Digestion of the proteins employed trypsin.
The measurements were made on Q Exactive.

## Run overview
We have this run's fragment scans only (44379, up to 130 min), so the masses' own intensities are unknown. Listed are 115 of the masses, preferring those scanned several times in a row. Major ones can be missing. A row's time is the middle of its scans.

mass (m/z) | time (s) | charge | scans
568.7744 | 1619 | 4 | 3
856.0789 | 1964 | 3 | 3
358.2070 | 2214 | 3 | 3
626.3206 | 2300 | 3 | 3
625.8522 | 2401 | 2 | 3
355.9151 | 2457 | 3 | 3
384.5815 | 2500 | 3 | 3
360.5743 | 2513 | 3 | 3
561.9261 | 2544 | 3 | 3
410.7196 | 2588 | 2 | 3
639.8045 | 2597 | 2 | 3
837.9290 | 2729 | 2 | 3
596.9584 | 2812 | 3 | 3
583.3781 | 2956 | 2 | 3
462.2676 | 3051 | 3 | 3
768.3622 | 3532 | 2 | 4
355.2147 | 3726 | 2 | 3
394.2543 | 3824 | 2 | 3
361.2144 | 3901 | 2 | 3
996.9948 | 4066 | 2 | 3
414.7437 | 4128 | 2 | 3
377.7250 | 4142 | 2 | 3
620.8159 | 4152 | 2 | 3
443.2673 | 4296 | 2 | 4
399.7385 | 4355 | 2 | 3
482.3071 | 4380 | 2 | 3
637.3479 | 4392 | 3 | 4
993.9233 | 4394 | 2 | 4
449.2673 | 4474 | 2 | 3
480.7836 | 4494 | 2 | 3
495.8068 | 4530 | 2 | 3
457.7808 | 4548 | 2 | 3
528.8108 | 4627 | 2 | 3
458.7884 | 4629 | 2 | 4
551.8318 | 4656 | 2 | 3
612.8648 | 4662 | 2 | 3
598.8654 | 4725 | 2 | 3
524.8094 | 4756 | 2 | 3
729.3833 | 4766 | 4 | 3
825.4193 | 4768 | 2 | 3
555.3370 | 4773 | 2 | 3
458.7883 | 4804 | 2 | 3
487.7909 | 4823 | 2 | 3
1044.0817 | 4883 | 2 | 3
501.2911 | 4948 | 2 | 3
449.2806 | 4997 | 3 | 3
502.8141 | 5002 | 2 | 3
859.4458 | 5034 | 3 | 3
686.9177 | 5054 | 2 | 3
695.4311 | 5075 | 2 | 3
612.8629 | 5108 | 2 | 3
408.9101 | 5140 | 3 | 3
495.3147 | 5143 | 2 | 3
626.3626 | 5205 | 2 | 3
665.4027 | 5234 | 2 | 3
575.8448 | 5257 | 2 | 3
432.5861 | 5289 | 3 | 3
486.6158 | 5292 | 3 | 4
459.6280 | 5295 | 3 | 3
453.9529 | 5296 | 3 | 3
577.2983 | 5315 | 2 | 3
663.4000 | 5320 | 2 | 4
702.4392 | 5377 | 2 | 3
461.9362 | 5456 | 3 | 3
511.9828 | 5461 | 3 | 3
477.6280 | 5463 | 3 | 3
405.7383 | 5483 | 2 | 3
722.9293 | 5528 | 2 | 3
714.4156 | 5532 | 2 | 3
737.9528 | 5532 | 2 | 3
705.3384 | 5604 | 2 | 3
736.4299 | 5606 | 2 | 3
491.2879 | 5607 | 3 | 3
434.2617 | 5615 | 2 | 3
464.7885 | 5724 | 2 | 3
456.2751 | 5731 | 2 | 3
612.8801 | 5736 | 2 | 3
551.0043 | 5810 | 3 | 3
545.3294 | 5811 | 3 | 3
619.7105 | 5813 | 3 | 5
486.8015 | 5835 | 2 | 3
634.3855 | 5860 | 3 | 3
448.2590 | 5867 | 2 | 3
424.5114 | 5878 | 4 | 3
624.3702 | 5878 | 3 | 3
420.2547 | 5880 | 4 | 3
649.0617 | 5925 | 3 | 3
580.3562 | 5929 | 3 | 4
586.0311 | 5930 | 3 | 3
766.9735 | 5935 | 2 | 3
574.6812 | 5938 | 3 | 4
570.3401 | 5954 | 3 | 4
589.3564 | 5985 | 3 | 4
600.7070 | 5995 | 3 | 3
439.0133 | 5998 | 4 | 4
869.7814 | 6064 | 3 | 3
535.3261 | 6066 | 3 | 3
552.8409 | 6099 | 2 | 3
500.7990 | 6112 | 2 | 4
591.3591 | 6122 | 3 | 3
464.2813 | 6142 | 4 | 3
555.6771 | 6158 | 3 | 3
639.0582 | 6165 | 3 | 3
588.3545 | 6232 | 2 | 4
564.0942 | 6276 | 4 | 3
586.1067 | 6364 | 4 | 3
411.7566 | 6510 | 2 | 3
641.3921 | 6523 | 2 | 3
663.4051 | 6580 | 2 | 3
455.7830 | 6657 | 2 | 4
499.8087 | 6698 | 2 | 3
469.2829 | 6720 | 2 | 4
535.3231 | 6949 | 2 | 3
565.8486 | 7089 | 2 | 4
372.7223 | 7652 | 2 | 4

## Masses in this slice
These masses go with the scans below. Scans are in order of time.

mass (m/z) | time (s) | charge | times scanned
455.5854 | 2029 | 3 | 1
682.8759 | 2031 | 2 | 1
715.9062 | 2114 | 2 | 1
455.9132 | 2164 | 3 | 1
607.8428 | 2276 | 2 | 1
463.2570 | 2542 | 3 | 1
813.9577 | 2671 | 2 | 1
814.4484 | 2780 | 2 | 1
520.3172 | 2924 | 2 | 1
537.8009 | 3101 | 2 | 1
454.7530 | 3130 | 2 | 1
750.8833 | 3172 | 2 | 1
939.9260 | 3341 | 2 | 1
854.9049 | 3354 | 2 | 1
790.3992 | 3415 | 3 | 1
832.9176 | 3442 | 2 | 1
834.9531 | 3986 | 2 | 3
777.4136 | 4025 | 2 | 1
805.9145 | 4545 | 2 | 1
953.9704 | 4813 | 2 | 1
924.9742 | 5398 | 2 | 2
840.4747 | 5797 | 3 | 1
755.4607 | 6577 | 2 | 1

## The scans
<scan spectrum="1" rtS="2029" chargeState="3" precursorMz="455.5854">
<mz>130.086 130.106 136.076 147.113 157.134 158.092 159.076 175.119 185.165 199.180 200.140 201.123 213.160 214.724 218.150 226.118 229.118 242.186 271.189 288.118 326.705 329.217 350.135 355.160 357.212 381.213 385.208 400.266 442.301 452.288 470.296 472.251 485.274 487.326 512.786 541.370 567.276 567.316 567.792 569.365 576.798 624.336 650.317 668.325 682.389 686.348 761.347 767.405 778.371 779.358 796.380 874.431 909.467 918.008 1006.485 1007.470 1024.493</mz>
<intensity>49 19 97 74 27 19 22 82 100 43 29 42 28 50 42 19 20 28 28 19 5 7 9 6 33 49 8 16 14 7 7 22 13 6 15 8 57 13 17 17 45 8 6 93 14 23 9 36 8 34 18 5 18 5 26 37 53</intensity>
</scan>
Ion assignments: 147.113 = y1, 218.150 = y2, 381.213 = y3, 567.276 = y5, 668.325 = y6, 796.380 = y7, 909.467 = y8, 1024.493 = y9, 576.798 = y10²⁺, 213.160 = b2, 569.365 = b5, 130.086 = y1-NH3, 200.140 = y2-H2O, 201.123 = y2-NH3, 650.317 = y6-H2O, 778.371 = y7-H2O, 779.358 = y7-NH3, 1006.485 = y9-H2O, 1007.470 = y9-NH3, 567.792 = y10-H2O²⁺, 624.336 = y11-H2O²⁺, 185.165 = a2, 541.370 = a5, 159.076 = internal TG, 229.118 = internal DI, 242.186 = internal LK, 288.118 = internal TGE, 350.135 = internal GEY, 357.212 = internal LKD, 470.296 = internal LKDI, 485.274 = internal KDIQ, 136.076 = Y immonium
Candidate: VLKDIQTGEYAK
Confidence in the match: firm, 99%

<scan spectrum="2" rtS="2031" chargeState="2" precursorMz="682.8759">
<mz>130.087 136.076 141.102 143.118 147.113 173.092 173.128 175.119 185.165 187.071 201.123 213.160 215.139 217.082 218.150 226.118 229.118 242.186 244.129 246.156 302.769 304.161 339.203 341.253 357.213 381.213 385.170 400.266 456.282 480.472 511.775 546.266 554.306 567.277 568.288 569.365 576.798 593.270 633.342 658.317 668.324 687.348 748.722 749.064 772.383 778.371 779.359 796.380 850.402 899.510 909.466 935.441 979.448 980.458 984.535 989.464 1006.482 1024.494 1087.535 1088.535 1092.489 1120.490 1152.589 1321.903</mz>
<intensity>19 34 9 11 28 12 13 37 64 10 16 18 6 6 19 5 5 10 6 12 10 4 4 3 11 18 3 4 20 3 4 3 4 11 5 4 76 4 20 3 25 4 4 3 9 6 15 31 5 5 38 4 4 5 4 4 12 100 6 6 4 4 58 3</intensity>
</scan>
Same neutral mass as scan 1, at another charge and at about the same time. Shared peaks include that scan's y2, y3, y5, y6, y7, y8, y9 and y10²⁺.
Ion assignments: 147.113 = y1, 218.150 = y2, 381.213 = y3, 567.277 = y5, 668.324 = y6, 796.380 = y7, 909.466 = y8, 1024.494 = y9, 1152.589 = y10, 576.798 = y10²⁺, 633.342 = y11²⁺, 213.160 = b2, 341.253 = b3, 456.282 = b4, 569.365 = b5, 984.535 = b9, 130.087 = y1-NH3, 201.123 = y2-NH3, 778.371 = y7-H2O, 779.359 = y7-NH3, 1006.482 = y9-H2O, 568.288 = y10-NH3²⁺, 185.165 = a2, 187.071 = internal GE, 229.118 = internal DI, 242.186 = internal LK, 244.129 = internal KD, 357.213 = internal LKD, 136.076 = Y immonium
Candidate: VLKDIQTGEYAK
Confidence in the match: firm, 99%

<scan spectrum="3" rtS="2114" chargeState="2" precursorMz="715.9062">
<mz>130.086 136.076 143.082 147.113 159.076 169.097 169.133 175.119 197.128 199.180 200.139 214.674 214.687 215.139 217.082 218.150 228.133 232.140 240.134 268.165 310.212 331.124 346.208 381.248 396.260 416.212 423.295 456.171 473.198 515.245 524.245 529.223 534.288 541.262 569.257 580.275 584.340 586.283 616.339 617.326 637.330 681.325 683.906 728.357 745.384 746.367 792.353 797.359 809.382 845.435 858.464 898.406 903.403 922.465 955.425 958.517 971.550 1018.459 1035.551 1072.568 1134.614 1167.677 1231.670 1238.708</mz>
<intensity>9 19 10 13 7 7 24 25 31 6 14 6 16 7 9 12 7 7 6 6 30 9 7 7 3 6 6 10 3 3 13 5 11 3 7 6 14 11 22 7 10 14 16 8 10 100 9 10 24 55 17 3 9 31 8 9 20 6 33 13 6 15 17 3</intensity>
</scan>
Ion assignments: 147.113 = y1, 218.150 = y2, 346.208 = y4, 580.275 = y6, 681.325 = y7, 809.382 = y8, 922.465 = y9, 1035.551 = y10, 1134.614 = y11, 1231.670 = y12, 616.339 = y12²⁺, 200.139 = b2, 396.260 = b4, 130.086 = y1-NH3, 617.326 = y7-CH4SO, 745.384 = y8-CH4SO, 792.353 = y8-NH3, 858.464 = y9-CH4SO, 971.550 = y10-CH4SO, 1167.677 = y12-CH4SO, 584.340 = y12-CH4SO²⁺, 1238.708 = y13-CH4SO, 683.906 = precursor-CH4SO²⁺, 268.165 = internal APV, 310.212 = internal PVL, 381.248 = internal APVL, 423.295 = internal PVLI
Candidate: KAPVLIQTSM[+15.9949]GAAK
Confidence in the match: firm, 99%

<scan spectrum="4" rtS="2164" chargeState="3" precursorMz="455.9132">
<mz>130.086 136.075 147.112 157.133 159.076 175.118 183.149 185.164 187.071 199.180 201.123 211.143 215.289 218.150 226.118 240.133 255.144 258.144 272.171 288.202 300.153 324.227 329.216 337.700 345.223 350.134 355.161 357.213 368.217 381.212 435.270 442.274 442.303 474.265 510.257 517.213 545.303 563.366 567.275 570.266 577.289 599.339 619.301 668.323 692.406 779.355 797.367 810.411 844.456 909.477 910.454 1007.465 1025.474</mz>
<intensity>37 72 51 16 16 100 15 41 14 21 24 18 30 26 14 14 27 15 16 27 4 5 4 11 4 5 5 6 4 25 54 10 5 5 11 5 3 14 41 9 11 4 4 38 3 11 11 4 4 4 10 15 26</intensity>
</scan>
Relative to scan 2, the neutral mass is about 0.98 Da heavier. Shared peaks include scan 2's y1, y2, y3, y5 and y6. Shifted by that mass, divided by the ion's charge: scan 2's y7 to 797.367, y8 to 910.454, y9 to 1025.474, y10²⁺ to 577.289.
Ion assignments: 147.112 = y1, 218.150 = y2, 381.212 = y3, 510.257 = y4, 567.275 = y5, 668.323 = y6, 797.367 = y7, 910.454 = y8, 1025.474 = y9, 577.289 = y10²⁺, 130.086 = y1-NH3, 201.123 = y2-NH3, 779.355 = y7-H2O, 1007.465 = y9-H2O, 324.227 = b3-NH3, 185.164 = a2, 159.076 = internal TG, 187.071 = internal GE, 350.134 = internal GEY, 357.213 = internal LKD, 136.075 = Y immonium
Candidate: VLKDIQ[+0.9840]TGEYAK
Confidence in the match: firm, 99%

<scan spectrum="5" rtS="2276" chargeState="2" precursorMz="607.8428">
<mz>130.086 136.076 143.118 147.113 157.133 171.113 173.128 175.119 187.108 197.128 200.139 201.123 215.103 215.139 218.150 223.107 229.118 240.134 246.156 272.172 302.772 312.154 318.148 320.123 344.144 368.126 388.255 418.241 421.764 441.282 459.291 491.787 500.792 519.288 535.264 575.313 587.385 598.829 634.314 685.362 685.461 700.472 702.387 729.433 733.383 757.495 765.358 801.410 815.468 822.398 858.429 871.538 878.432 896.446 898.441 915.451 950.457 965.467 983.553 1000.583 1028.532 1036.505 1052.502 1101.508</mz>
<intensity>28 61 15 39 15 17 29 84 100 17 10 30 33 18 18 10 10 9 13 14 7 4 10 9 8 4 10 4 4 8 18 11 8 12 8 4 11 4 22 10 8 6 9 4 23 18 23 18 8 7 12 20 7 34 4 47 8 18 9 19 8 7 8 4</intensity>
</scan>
Ion assignments: 147.113 = y1, 218.150 = y2, 388.255 = y4, 459.291 = y5, 587.385 = y6, 700.472 = y7, 757.495 = y8, 871.538 = y9, 1000.583 = y10, 500.792 = y10²⁺, 215.103 = b2, 344.144 = b3, 130.086 = y1-NH3, 200.139 = y2-H2O, 201.123 = y2-NH3, 983.553 = y10-NH3, 491.787 = y10-H2O²⁺, 187.108 = a2, 598.829 = precursor-H2O²⁺
Candidate: DVENGLKAGLAK
Confidence in the match: firm, 99%

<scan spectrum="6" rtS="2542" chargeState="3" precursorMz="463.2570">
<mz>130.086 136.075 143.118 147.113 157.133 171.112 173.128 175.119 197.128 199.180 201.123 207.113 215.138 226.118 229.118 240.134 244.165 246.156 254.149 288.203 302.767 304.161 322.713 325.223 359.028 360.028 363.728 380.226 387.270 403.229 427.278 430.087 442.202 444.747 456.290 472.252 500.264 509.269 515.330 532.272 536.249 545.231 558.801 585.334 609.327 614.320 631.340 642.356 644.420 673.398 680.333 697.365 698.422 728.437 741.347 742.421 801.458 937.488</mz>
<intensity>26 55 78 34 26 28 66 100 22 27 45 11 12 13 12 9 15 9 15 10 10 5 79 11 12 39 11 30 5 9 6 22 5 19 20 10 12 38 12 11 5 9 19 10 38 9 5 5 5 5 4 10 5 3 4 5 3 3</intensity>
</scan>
Ion assignments: 175.119 = y1, 644.420 = y5, 322.713 = y5²⁺, 380.226 = y6²⁺, 444.747 = y7²⁺, 509.269 = y8²⁺, 558.801 = y9²⁺, 609.327 = y10²⁺, 171.112 = b2, 427.278 = y3-NH3, 742.421 = y6-NH3, 254.149 = b3-H2O, 143.118 = a2, 244.165 = a3, 173.128 = internal TV-CO, 197.128 = internal LT-H2O, 201.123 = internal TV, 215.138 = internal LT, 229.118 = internal VE
Candidate: GLTVEQ[+0.9840]DTVLRR
Confidence in the match: firm, 99%

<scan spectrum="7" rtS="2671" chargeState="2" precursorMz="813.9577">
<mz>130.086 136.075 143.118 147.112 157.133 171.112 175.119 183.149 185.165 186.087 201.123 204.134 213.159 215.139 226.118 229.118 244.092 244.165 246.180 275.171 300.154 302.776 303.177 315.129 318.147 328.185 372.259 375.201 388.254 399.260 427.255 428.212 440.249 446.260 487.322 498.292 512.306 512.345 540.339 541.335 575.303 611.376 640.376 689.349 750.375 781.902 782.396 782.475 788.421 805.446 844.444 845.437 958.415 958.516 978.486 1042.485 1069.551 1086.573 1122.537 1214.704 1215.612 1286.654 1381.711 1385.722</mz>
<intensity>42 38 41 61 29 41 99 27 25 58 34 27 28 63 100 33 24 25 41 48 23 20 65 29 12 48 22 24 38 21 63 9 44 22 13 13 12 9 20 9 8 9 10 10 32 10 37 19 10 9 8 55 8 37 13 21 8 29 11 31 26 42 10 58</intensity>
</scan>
Ion assignments: 147.112 = y1, 246.180 = y2, 446.260 = y4, 575.303 = y5, 689.349 = y6, 788.421 = y7, 845.437 = y8, 958.516 = y9, 1086.573 = y10, 1215.612 = y11, 1286.654 = y12, 1385.722 = y13, 541.335 = b5, 782.475 = b7, 1381.711 = b13, 130.086 = y1-NH3, 1069.551 = y10-NH3, 805.446 = precursor-NH3²⁺, 300.154 = internal VAE, 315.129 = internal NEA, 428.212 = internal VAEQ
Candidate: KIVAEQLGVNEAEVK
Confidence in the match: firm, 99%

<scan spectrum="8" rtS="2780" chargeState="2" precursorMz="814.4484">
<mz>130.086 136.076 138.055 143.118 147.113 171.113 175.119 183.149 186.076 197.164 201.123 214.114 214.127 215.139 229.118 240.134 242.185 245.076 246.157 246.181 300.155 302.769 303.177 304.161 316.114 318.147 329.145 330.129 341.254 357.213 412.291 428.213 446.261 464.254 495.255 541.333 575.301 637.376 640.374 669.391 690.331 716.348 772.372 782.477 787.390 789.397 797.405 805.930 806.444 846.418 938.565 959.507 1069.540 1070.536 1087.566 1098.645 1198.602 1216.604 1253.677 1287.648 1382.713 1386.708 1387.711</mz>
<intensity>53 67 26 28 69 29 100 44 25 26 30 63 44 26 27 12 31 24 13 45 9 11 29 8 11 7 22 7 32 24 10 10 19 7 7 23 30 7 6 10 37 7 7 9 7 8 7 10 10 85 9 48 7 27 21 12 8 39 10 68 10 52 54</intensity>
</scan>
Compared with scan 7, the neutral mass is about 0.98 Da heavier. The peaks in common include that scan's b5, b7, y1, y2, y4 and y5. Shifted by that mass: that scan's b13 to 1382.713, y6 to 690.331, y7 to 789.397, y8 to 846.418, y9 to 959.507.
Ion assignments: 147.113 = y1, 246.181 = y2, 446.261 = y4, 575.301 = y5, 690.331 = y6, 789.397 = y7, 846.418 = y8, 959.507 = y9, 1087.566 = y10, 1216.604 = y11, 1287.648 = y12, 1386.708 = y13, 242.185 = b2, 341.254 = b3, 412.291 = b4, 541.333 = b5, 669.391 = b6, 782.477 = b7, 938.565 = b9, 1253.677 = b12, 1382.713 = b13, 130.086 = y1-NH3, 357.213 = y3-H2O, 772.372 = y7-NH3, 1070.536 = y10-NH3, 1198.602 = y11-H2O, 805.930 = precursor-NH3²⁺, 143.118 = internal VA-CO, 171.113 = internal VA, 201.123 = internal EV-CO, 229.118 = internal EV, 245.076 = internal N[+0.9840]E, 300.155 = internal VAE, 316.114 = internal N[+0.9840]EA, 329.145 = internal AEQ, 330.129 = internal EAE, 428.213 = internal VAEQ, 1387.711 = y13+i
Candidate: KIVAEQLGVN[+0.9840]EAEVK
Confidence in the match: firm, 99%

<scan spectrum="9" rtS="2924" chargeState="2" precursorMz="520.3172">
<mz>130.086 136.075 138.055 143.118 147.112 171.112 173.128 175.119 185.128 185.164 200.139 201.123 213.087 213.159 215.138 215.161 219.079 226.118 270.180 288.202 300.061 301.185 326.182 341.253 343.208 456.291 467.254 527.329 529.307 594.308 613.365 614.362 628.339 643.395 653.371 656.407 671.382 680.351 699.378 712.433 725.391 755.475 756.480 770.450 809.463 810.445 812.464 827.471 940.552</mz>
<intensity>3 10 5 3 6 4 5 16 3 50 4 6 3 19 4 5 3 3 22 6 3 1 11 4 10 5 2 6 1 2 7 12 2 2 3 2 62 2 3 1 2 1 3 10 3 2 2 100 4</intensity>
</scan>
Ion assignments: 175.119 = y1, 343.208 = y3, 456.291 = y4, 527.329 = y5, 614.362 = y6, 671.382 = y7, 770.450 = y8, 827.471 = y9, 940.552 = y10, 213.159 = b2, 270.180 = b3, 326.182 = y3-NH3, 653.371 = y7-H2O, 809.463 = y9-H2O, 810.445 = y9-NH3, 185.164 = a2, 143.118 = internal IG-CO, 171.112 = internal IG, 185.128 = internal AL
Candidate: VIGVGSALPAR
Confidence in the match: firm, 99%

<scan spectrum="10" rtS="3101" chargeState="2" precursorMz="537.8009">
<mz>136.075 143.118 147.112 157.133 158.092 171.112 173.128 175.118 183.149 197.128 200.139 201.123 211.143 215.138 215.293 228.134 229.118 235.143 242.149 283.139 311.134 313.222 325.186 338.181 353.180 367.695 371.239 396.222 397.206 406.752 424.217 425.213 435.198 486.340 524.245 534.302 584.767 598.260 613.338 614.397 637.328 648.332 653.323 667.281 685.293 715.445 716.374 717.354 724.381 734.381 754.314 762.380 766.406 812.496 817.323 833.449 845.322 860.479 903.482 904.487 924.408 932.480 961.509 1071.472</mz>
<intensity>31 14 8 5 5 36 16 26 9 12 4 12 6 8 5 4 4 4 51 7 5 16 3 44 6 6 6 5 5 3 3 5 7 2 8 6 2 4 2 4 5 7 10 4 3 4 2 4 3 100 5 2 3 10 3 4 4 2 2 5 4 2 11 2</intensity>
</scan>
Ion assignments: 175.118 = y1, 338.181 = y2, 524.245 = y4, 637.328 = y5, 734.381 = y6, 367.695 = y6²⁺, 833.449 = y7, 904.487 = y8, 961.509 = y9, 171.112 = b2, 242.149 = b3, 158.092 = y1-NH3, 435.198 = y3-H2O, 716.374 = y6-H2O, 717.354 = y6-NH3, 143.118 = a2, 183.149 = internal PI-CO, 197.128 = internal VP, 211.143 = internal PI, 228.134 = internal GAV, 325.186 = internal GAVP, 397.206 = internal PIAD, 136.075 = Y immonium
Candidate: IGAVPIADYR
Confidence in the match: firm, 99%

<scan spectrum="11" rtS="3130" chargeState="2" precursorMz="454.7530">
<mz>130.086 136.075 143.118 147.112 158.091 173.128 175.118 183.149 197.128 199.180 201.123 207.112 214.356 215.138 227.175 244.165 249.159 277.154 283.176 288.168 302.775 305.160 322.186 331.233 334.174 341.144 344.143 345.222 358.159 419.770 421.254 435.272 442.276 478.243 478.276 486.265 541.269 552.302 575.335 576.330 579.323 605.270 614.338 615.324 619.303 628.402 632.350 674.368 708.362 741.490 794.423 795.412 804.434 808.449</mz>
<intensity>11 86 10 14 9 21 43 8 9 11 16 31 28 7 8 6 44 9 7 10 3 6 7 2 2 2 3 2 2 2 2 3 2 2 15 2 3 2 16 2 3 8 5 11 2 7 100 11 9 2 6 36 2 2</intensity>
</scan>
Ion assignments: 175.118 = y1, 322.186 = y2, 421.254 = y3, 478.276 = y4, 288.168 = y5²⁺, 632.350 = y6, 795.412 = y7, 277.154 = b2, 334.174 = b3, 158.091 = y1-NH3, 305.160 = y2-NH3, 615.324 = y6-NH3, 249.159 = a2, 136.075 = Y immonium
Candidate: LYGPGVFR
Confidence in the match: firm, 99%

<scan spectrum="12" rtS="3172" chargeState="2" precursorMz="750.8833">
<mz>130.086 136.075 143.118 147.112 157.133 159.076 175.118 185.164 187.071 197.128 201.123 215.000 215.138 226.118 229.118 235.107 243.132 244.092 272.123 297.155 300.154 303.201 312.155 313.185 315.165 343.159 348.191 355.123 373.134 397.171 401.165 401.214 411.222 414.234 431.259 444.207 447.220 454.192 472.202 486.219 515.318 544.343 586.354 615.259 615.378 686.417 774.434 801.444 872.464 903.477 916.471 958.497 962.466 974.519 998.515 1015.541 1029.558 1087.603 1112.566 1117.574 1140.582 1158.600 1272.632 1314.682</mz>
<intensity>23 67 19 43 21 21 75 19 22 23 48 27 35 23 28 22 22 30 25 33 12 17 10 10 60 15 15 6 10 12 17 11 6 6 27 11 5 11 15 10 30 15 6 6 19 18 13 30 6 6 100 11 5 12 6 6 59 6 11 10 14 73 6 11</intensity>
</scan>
Ion assignments: 147.112 = y1, 303.201 = y3, 431.259 = y4, 544.343 = y5, 615.378 = y6, 686.417 = y7, 801.444 = y8, 916.471 = y9, 1029.558 = y10, 1158.600 = y11, 1314.682 = y13, 187.071 = b2, 244.092 = b3, 343.159 = b4, 472.202 = b5, 130.086 = y1-NH3, 414.234 = y4-NH3, 1140.582 = y11-H2O, 454.192 = b5-H2O, 159.076 = a2, 315.165 = a4, 444.207 = a5, 201.123 = internal VE-CO, 215.138 = internal EI-CO, 229.118 = internal VE, 243.132 = internal EI, 272.123 = internal N[+0.9840]GV, 313.185 = internal AIQ, 373.134 = internal DDAA, 401.165 = internal N[+0.9840]GVE
Candidate: AN[+0.9840]GVEIDDAAIQGVK
Confidence in the match: firm, 98%

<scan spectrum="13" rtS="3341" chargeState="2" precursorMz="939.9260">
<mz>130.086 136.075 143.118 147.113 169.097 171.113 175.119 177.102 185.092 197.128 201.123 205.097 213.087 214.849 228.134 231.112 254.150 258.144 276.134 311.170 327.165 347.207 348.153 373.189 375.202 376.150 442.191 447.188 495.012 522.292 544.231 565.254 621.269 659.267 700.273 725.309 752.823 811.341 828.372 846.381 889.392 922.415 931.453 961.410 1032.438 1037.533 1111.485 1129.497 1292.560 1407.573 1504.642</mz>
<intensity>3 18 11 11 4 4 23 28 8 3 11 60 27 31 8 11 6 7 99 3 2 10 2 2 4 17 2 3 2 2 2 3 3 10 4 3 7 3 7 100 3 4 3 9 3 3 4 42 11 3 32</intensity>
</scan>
Ion assignments: 147.113 = y1, 621.269 = y5, 846.381 = y7, 961.410 = y8, 1032.438 = y9, 1129.497 = y10, 565.254 = y10²⁺, 1292.560 = y11, 1407.573 = y12, 1504.642 = y13, 752.823 = y13²⁺, 205.097 = b2, 276.134 = b3, 375.202 = b4, 130.086 = y1-NH3, 258.144 = y2-H2O, 828.372 = y7-H2O, 1111.485 = y10-H2O, 177.102 = a2, 347.207 = a4, 143.118 = internal AV-CO, 169.097 = internal PA, 171.113 = internal AV, 185.092 = internal PD-CO, 197.128 = internal VP, 213.087 = internal PD, 327.165 = internal PQT, 376.150 = internal PDY, 442.191 = internal DPQT, 447.188 = internal DYPA, 659.267 = internal PDYPAD, 700.273 = internal PQTDEE, 136.075 = Y immonium
Candidate: GFAVPDYPADPQTDEEK
Confidence in the match: firm, 99%

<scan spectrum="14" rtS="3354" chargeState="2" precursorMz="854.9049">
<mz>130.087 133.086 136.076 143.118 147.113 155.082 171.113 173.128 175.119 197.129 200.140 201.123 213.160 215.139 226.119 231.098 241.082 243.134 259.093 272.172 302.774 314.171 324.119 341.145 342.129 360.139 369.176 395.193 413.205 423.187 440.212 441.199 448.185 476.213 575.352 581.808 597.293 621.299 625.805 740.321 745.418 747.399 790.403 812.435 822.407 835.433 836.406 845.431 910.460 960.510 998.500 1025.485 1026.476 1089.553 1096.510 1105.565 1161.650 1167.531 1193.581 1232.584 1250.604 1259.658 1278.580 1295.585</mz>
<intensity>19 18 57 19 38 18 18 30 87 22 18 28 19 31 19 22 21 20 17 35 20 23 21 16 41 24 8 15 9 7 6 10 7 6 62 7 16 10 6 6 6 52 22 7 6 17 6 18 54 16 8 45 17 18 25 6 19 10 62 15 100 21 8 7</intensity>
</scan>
Ion assignments: 175.119 = y1, 575.352 = y5, 747.399 = y7, 910.460 = y8, 1025.485 = y9, 1193.581 = y11, 597.293 = y11²⁺, 1250.604 = y12, 625.805 = y12²⁺, 259.093 = b2, 360.139 = b3, 1232.584 = y12-H2O, 241.082 = b2-H2O, 342.129 = b3-H2O, 441.199 = b4-H2O, 231.098 = a2, 155.082 = internal GP, 173.128 = internal TV-CO, 201.123 = internal TV, 226.119 = internal GPA, 341.145 = internal GPAD, 136.076 = Y immonium
Candidate: EETVGPADYGN[+0.9840]SLLSR
Confidence in the match: firm, 98%

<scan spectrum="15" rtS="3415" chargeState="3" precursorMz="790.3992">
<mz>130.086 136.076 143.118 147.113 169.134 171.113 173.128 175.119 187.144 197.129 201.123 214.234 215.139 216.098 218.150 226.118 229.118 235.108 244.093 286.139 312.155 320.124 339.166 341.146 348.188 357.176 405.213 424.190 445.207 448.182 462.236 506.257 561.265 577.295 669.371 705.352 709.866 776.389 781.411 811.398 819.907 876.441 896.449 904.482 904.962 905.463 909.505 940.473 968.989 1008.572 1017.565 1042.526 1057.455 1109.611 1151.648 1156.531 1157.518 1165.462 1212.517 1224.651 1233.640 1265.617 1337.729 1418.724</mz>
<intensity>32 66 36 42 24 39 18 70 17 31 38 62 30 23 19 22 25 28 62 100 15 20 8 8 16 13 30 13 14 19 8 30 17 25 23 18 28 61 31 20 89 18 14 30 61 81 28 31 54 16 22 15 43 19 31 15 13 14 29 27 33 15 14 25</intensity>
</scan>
Ion assignments: 147.113 = y1, 348.188 = y3, 506.257 = y5, 577.295 = y6, 705.352 = y7, 776.389 = y8, 904.482 = y9, 1017.565 = y10, 1233.640 = y12, 1418.724 = y14, 709.866 = y14²⁺, 819.907 = y16²⁺, 876.441 = y17²⁺, 904.962 = y18²⁺, 940.473 = y19²⁺, 968.989 = y20²⁺, 1042.526 = y21²⁺, 171.113 = b2, 286.139 = b3, 561.265 = b6, 130.086 = y1-NH3, 811.398 = y16-NH3²⁺, 896.449 = y18-NH3²⁺, 143.118 = a2, 216.098 = internal QS, 320.124 = internal GDF, 136.076 = Y immonium, 905.463 = y18²⁺+i
Candidate: LGDFGAGLGYGQSELKAQAGTSNK
Confidence in the match: firm, 99%
Apparently also in the isolation window: DQIDTVKGYLETAK (2+, m/z 790.92): 218.150 = y2, 244.093 = b2, 357.176 = b3, 781.411 = y7, 909.505 = y8, 1008.572 = y9, 1224.651 = y11, 1337.729 = y12

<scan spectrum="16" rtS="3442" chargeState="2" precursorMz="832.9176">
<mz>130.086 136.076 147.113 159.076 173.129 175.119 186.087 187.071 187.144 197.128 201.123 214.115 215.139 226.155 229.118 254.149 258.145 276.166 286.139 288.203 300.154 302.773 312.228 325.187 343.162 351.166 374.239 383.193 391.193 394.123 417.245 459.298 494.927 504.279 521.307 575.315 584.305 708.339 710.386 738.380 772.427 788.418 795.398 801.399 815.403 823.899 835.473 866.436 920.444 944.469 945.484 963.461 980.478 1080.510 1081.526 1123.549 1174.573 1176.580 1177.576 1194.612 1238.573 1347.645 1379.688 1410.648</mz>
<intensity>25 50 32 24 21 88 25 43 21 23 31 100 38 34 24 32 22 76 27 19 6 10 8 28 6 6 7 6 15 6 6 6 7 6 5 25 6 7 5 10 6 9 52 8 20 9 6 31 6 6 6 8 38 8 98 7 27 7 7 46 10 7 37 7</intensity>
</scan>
Ion assignments: 175.119 = y1, 276.166 = y2, 391.193 = y3, 504.279 = y4, 575.315 = y5, 738.380 = y6, 795.398 = y7, 866.436 = y8, 980.478 = y9, 1081.526 = y10, 1194.612 = y11, 1379.688 = y13, 187.071 = b2, 286.139 = b3, 343.162 = b4, 584.305 = b6, 963.461 = y9-NH3, 1177.576 = y11-NH3, 159.076 = a2, 258.145 = a3, 186.087 = internal GQ, 187.144 = internal LT-CO, 197.128 = internal LT-H2O, 201.123 = internal ID-CO, 215.139 = internal LT, 229.118 = internal ID, 300.154 = internal AID, 136.076 = Y immonium
Candidate: DAVGQLTNAGYAIDTR
Confidence in the match: firm, 99%

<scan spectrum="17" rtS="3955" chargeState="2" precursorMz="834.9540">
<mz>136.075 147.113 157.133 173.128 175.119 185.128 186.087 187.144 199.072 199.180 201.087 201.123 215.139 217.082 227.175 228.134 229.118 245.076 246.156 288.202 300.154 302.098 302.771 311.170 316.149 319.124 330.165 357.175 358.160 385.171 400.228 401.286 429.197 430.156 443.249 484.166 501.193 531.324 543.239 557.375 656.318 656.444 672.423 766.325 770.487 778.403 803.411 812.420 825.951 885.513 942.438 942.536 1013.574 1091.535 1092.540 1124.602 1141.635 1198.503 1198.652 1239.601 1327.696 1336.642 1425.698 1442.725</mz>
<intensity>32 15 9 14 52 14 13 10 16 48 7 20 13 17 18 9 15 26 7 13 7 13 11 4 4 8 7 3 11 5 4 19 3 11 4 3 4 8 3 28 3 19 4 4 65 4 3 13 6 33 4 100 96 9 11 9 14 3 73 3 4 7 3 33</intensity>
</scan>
Ion assignments: 175.119 = y1, 288.202 = y2, 401.286 = y3, 557.375 = y5, 656.444 = y6, 770.487 = y7, 885.513 = y8, 942.536 = y9, 1013.574 = y10, 1141.635 = y11, 1198.652 = y12, 1327.696 = y13, 1442.725 = y14, 778.403 = y15²⁺, 227.175 = b2, 656.318 = b6, 1124.602 = y11-NH3, 1425.698 = y14-NH3, 199.180 = a2, 825.951 = precursor-H2O²⁺, 186.087 = internal GQ, 201.123 = internal LD-CO, 217.082 = internal DE-CO, 229.118 = internal LD, 245.076 = internal DE, 302.098 = internal DEG, 358.160 = internal LDE, 430.156 = internal DEGQ
Candidate: LLDEGQAGDNVGVLLR
Confidence in the match: firm, 99%

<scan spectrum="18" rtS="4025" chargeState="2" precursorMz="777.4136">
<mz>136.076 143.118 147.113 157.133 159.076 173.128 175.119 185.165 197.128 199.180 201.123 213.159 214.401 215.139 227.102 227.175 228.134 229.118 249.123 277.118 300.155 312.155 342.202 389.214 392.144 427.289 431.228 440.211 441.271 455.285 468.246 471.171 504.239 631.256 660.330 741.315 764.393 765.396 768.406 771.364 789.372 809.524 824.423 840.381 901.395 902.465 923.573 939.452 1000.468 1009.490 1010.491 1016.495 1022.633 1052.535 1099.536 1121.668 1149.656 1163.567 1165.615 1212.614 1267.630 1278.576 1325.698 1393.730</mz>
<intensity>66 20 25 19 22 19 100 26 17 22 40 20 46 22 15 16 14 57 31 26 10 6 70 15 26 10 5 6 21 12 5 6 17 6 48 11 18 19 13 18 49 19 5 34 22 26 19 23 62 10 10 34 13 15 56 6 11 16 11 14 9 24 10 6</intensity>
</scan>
Ion assignments: 631.256 = y6, 901.395 = y8, 1000.468 = y9, 1099.536 = y10, 1212.614 = y11, 1325.698 = y12, 229.118 = b2, 342.202 = b3, 455.285 = b4, 809.524 = b7, 923.573 = b8, 1149.656 = b10, 1393.730 = b12, 201.123 = a2, 427.289 = a4, 1121.668 = a10, 768.406 = precursor-H2O²⁺, 441.271 = internal DLLV, 471.171 = internal PEED
Candidate: IDLLVVRNPEEDAA
Confidence in the match: firm, 99%

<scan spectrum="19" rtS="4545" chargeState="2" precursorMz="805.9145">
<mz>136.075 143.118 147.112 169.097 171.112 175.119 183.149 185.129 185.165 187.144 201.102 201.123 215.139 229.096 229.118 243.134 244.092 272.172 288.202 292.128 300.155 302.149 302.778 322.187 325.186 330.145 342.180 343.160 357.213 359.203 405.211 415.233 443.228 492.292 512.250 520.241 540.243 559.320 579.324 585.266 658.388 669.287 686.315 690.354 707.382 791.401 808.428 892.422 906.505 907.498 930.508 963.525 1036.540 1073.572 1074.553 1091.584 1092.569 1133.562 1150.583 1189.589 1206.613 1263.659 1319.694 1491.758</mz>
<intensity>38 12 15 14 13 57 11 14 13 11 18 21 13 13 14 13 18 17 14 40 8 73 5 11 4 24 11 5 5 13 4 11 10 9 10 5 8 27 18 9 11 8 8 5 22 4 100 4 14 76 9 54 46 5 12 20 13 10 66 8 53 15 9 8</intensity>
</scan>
Ion assignments: 175.119 = y1, 272.172 = y2, 359.203 = y3, 559.320 = y5, 658.388 = y6, 906.505 = y8, 963.525 = y9, 1091.584 = y10, 1206.613 = y11, 1319.694 = y12, 292.128 = b3, 405.211 = b4, 520.241 = b5, 342.180 = y3-NH3, 1073.572 = y10-H2O, 1074.553 = y10-NH3, 1189.589 = y11-NH3
Candidate: SGFLN[+0.9840]QGTFVSLSPR
Confidence in the match: firm, 99%

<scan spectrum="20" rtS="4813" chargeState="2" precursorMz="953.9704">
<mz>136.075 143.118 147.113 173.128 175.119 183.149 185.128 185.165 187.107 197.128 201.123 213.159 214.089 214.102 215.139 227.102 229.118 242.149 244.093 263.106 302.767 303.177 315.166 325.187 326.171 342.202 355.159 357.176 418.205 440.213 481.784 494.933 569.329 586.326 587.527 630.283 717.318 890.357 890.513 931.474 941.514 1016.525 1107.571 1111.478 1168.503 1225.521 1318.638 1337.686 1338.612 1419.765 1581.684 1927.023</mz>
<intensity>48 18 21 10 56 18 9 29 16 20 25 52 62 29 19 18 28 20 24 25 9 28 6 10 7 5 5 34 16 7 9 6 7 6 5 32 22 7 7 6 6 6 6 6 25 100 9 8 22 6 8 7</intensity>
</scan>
Ion assignments: 175.119 = y1, 303.177 = y3, 418.205 = y4, 630.283 = y6, 717.318 = y7, 1111.478 = y10, 1168.503 = y11, 1225.521 = y12, 1338.612 = y13, 1581.684 = y15, 213.159 = b2, 569.329 = b5, 890.357 = y8-NH3, 185.165 = a2, 201.123 = internal ID-CO, 229.118 = internal ID, 242.149 = internal QI, 244.093 = internal DQ, 357.176 = internal IDQ
Candidate: LVIDQIGGGFW[+3.9949]SPDDAGR
Confidence in the match: good, 90%

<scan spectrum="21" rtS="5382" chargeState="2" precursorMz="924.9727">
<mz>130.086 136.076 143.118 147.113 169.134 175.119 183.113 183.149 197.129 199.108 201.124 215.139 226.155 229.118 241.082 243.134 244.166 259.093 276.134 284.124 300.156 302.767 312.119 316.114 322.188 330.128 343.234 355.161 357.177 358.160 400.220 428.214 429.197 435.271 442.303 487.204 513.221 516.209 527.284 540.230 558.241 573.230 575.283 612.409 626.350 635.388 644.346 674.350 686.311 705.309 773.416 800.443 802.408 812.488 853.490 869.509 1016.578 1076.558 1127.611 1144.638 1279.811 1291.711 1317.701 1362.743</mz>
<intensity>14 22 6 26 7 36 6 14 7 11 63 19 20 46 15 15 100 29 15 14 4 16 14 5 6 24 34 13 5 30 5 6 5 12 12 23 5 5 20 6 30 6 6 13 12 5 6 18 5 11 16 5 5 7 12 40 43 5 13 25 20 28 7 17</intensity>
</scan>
Ion assignments: 147.113 = y1, 244.166 = y2, 343.234 = y3, 442.303 = y4, 612.409 = y6, 812.488 = y8, 869.509 = y9, 1016.578 = y10, 1144.638 = y11, 1291.711 = y12, 1362.743 = y13, 229.118 = b2, 358.160 = b3, 487.204 = b4, 558.241 = b5, 705.309 = b6, 130.086 = y1-NH3, 226.155 = y2-H2O, 1127.611 = y11-NH3, 802.408 = y15-NH3²⁺, 540.230 = b5-H2O, 201.124 = a2, 169.134 = internal VP-CO, 197.129 = internal VP, 215.139 = internal LE-CO, 241.082 = internal EE-H2O, 243.134 = internal LE, 259.093 = internal EE, 276.134 = internal FQ, 300.156 = internal EGL, 312.119 = internal EEA-H2O, 330.128 = internal EEA
Candidate: DLEEAFQFGAEGLVVPK
Confidence in the match: firm, 99%

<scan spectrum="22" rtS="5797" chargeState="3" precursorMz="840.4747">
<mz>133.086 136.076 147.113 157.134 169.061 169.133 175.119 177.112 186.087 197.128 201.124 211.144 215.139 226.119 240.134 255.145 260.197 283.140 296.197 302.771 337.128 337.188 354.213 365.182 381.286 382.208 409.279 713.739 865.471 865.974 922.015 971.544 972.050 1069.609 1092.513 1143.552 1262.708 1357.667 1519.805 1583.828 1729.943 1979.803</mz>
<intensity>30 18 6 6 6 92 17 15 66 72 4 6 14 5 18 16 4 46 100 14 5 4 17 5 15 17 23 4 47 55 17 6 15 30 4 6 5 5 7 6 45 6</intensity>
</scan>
Ion assignments: 147.113 = y1, 260.197 = y2, 1262.708 = y11, 1519.805 = y14, 1729.943 = y16, 865.471 = y16²⁺, 922.015 = y17²⁺, 971.544 = y18²⁺, 1069.609 = y20²⁺, 186.087 = b2, 283.140 = b3, 382.208 = b4, 169.061 = b2-NH3, 365.182 = b4-NH3, 255.145 = a3, 354.213 = a4, 296.197 = internal VPV, 409.279 = internal PVVI, 865.974 = y16²⁺+i
Candidate: ANPVPVVIPIGAEDKFEGVVDLIK
Confidence in the match: good, 90%

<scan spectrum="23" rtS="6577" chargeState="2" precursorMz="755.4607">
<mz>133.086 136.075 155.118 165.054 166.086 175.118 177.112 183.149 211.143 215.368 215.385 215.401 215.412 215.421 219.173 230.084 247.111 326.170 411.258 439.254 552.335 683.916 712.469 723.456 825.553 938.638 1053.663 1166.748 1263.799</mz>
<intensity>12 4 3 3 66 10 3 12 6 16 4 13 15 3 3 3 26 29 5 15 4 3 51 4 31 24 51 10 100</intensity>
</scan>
Ion assignments: 175.118 = y1, 712.469 = y6, 825.553 = y7, 938.638 = y8, 1053.663 = y9, 1166.748 = y10, 1263.799 = y11, 247.111 = b2, 723.456 = precursor-CH4SO²⁺, 183.149 = internal PL-CO, 211.143 = internal PL, 326.170 = internal PLD, 439.254 = internal PLDI, 552.335 = internal PLDIL
Candidate: VM[+15.9949]PLDILPTLLLR
Confidence in the match: firm, 99%

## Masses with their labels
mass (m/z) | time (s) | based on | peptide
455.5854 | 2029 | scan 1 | VLKDIQTGEYAK
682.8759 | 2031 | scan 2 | VLKDIQTGEYAK
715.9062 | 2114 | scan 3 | KAPVLIQTSM[+15.9949]GAAK
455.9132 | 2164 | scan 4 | VLKDIQ[+0.9840]TGEYAK
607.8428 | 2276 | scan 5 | DVENGLKAGLAK
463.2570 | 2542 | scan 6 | GLTVEQ[+0.9840]DTVLRR
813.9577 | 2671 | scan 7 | KIVAEQLGVNEAEVK
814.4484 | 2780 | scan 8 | KIVAEQLGVN[+0.9840]EAEVK
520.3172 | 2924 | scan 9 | VIGVGSALPAR
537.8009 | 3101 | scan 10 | IGAVPIADYR
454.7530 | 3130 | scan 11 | LYGPGVFR
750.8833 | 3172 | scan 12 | AN[+0.9840]GVEIDDAAIQGVK
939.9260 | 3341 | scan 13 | GFAVPDYPADPQTDEEK
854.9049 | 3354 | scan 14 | EETVGPADYGN[+0.9840]SLLSR
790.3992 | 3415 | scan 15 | LGDFGAGLGYGQSELKAQAGTSNK
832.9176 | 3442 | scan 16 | DAVGQLTNAGYAIDTR
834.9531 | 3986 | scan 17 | LLDEGQAGDNVGVLLR
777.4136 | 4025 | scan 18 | IDLLVVRNPEEDAA
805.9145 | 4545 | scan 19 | SGFLN[+0.9840]QGTFVSLSPR
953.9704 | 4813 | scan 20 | LVIDQIGGGFW[+3.9949]SPDDAGR
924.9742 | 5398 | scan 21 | DLEEAFQFGAEGLVVPK
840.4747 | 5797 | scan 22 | ANPVPVVIPIGAEDKFEGVVDLIK
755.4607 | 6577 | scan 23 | VM[+15.9949]PLDILPTLLLR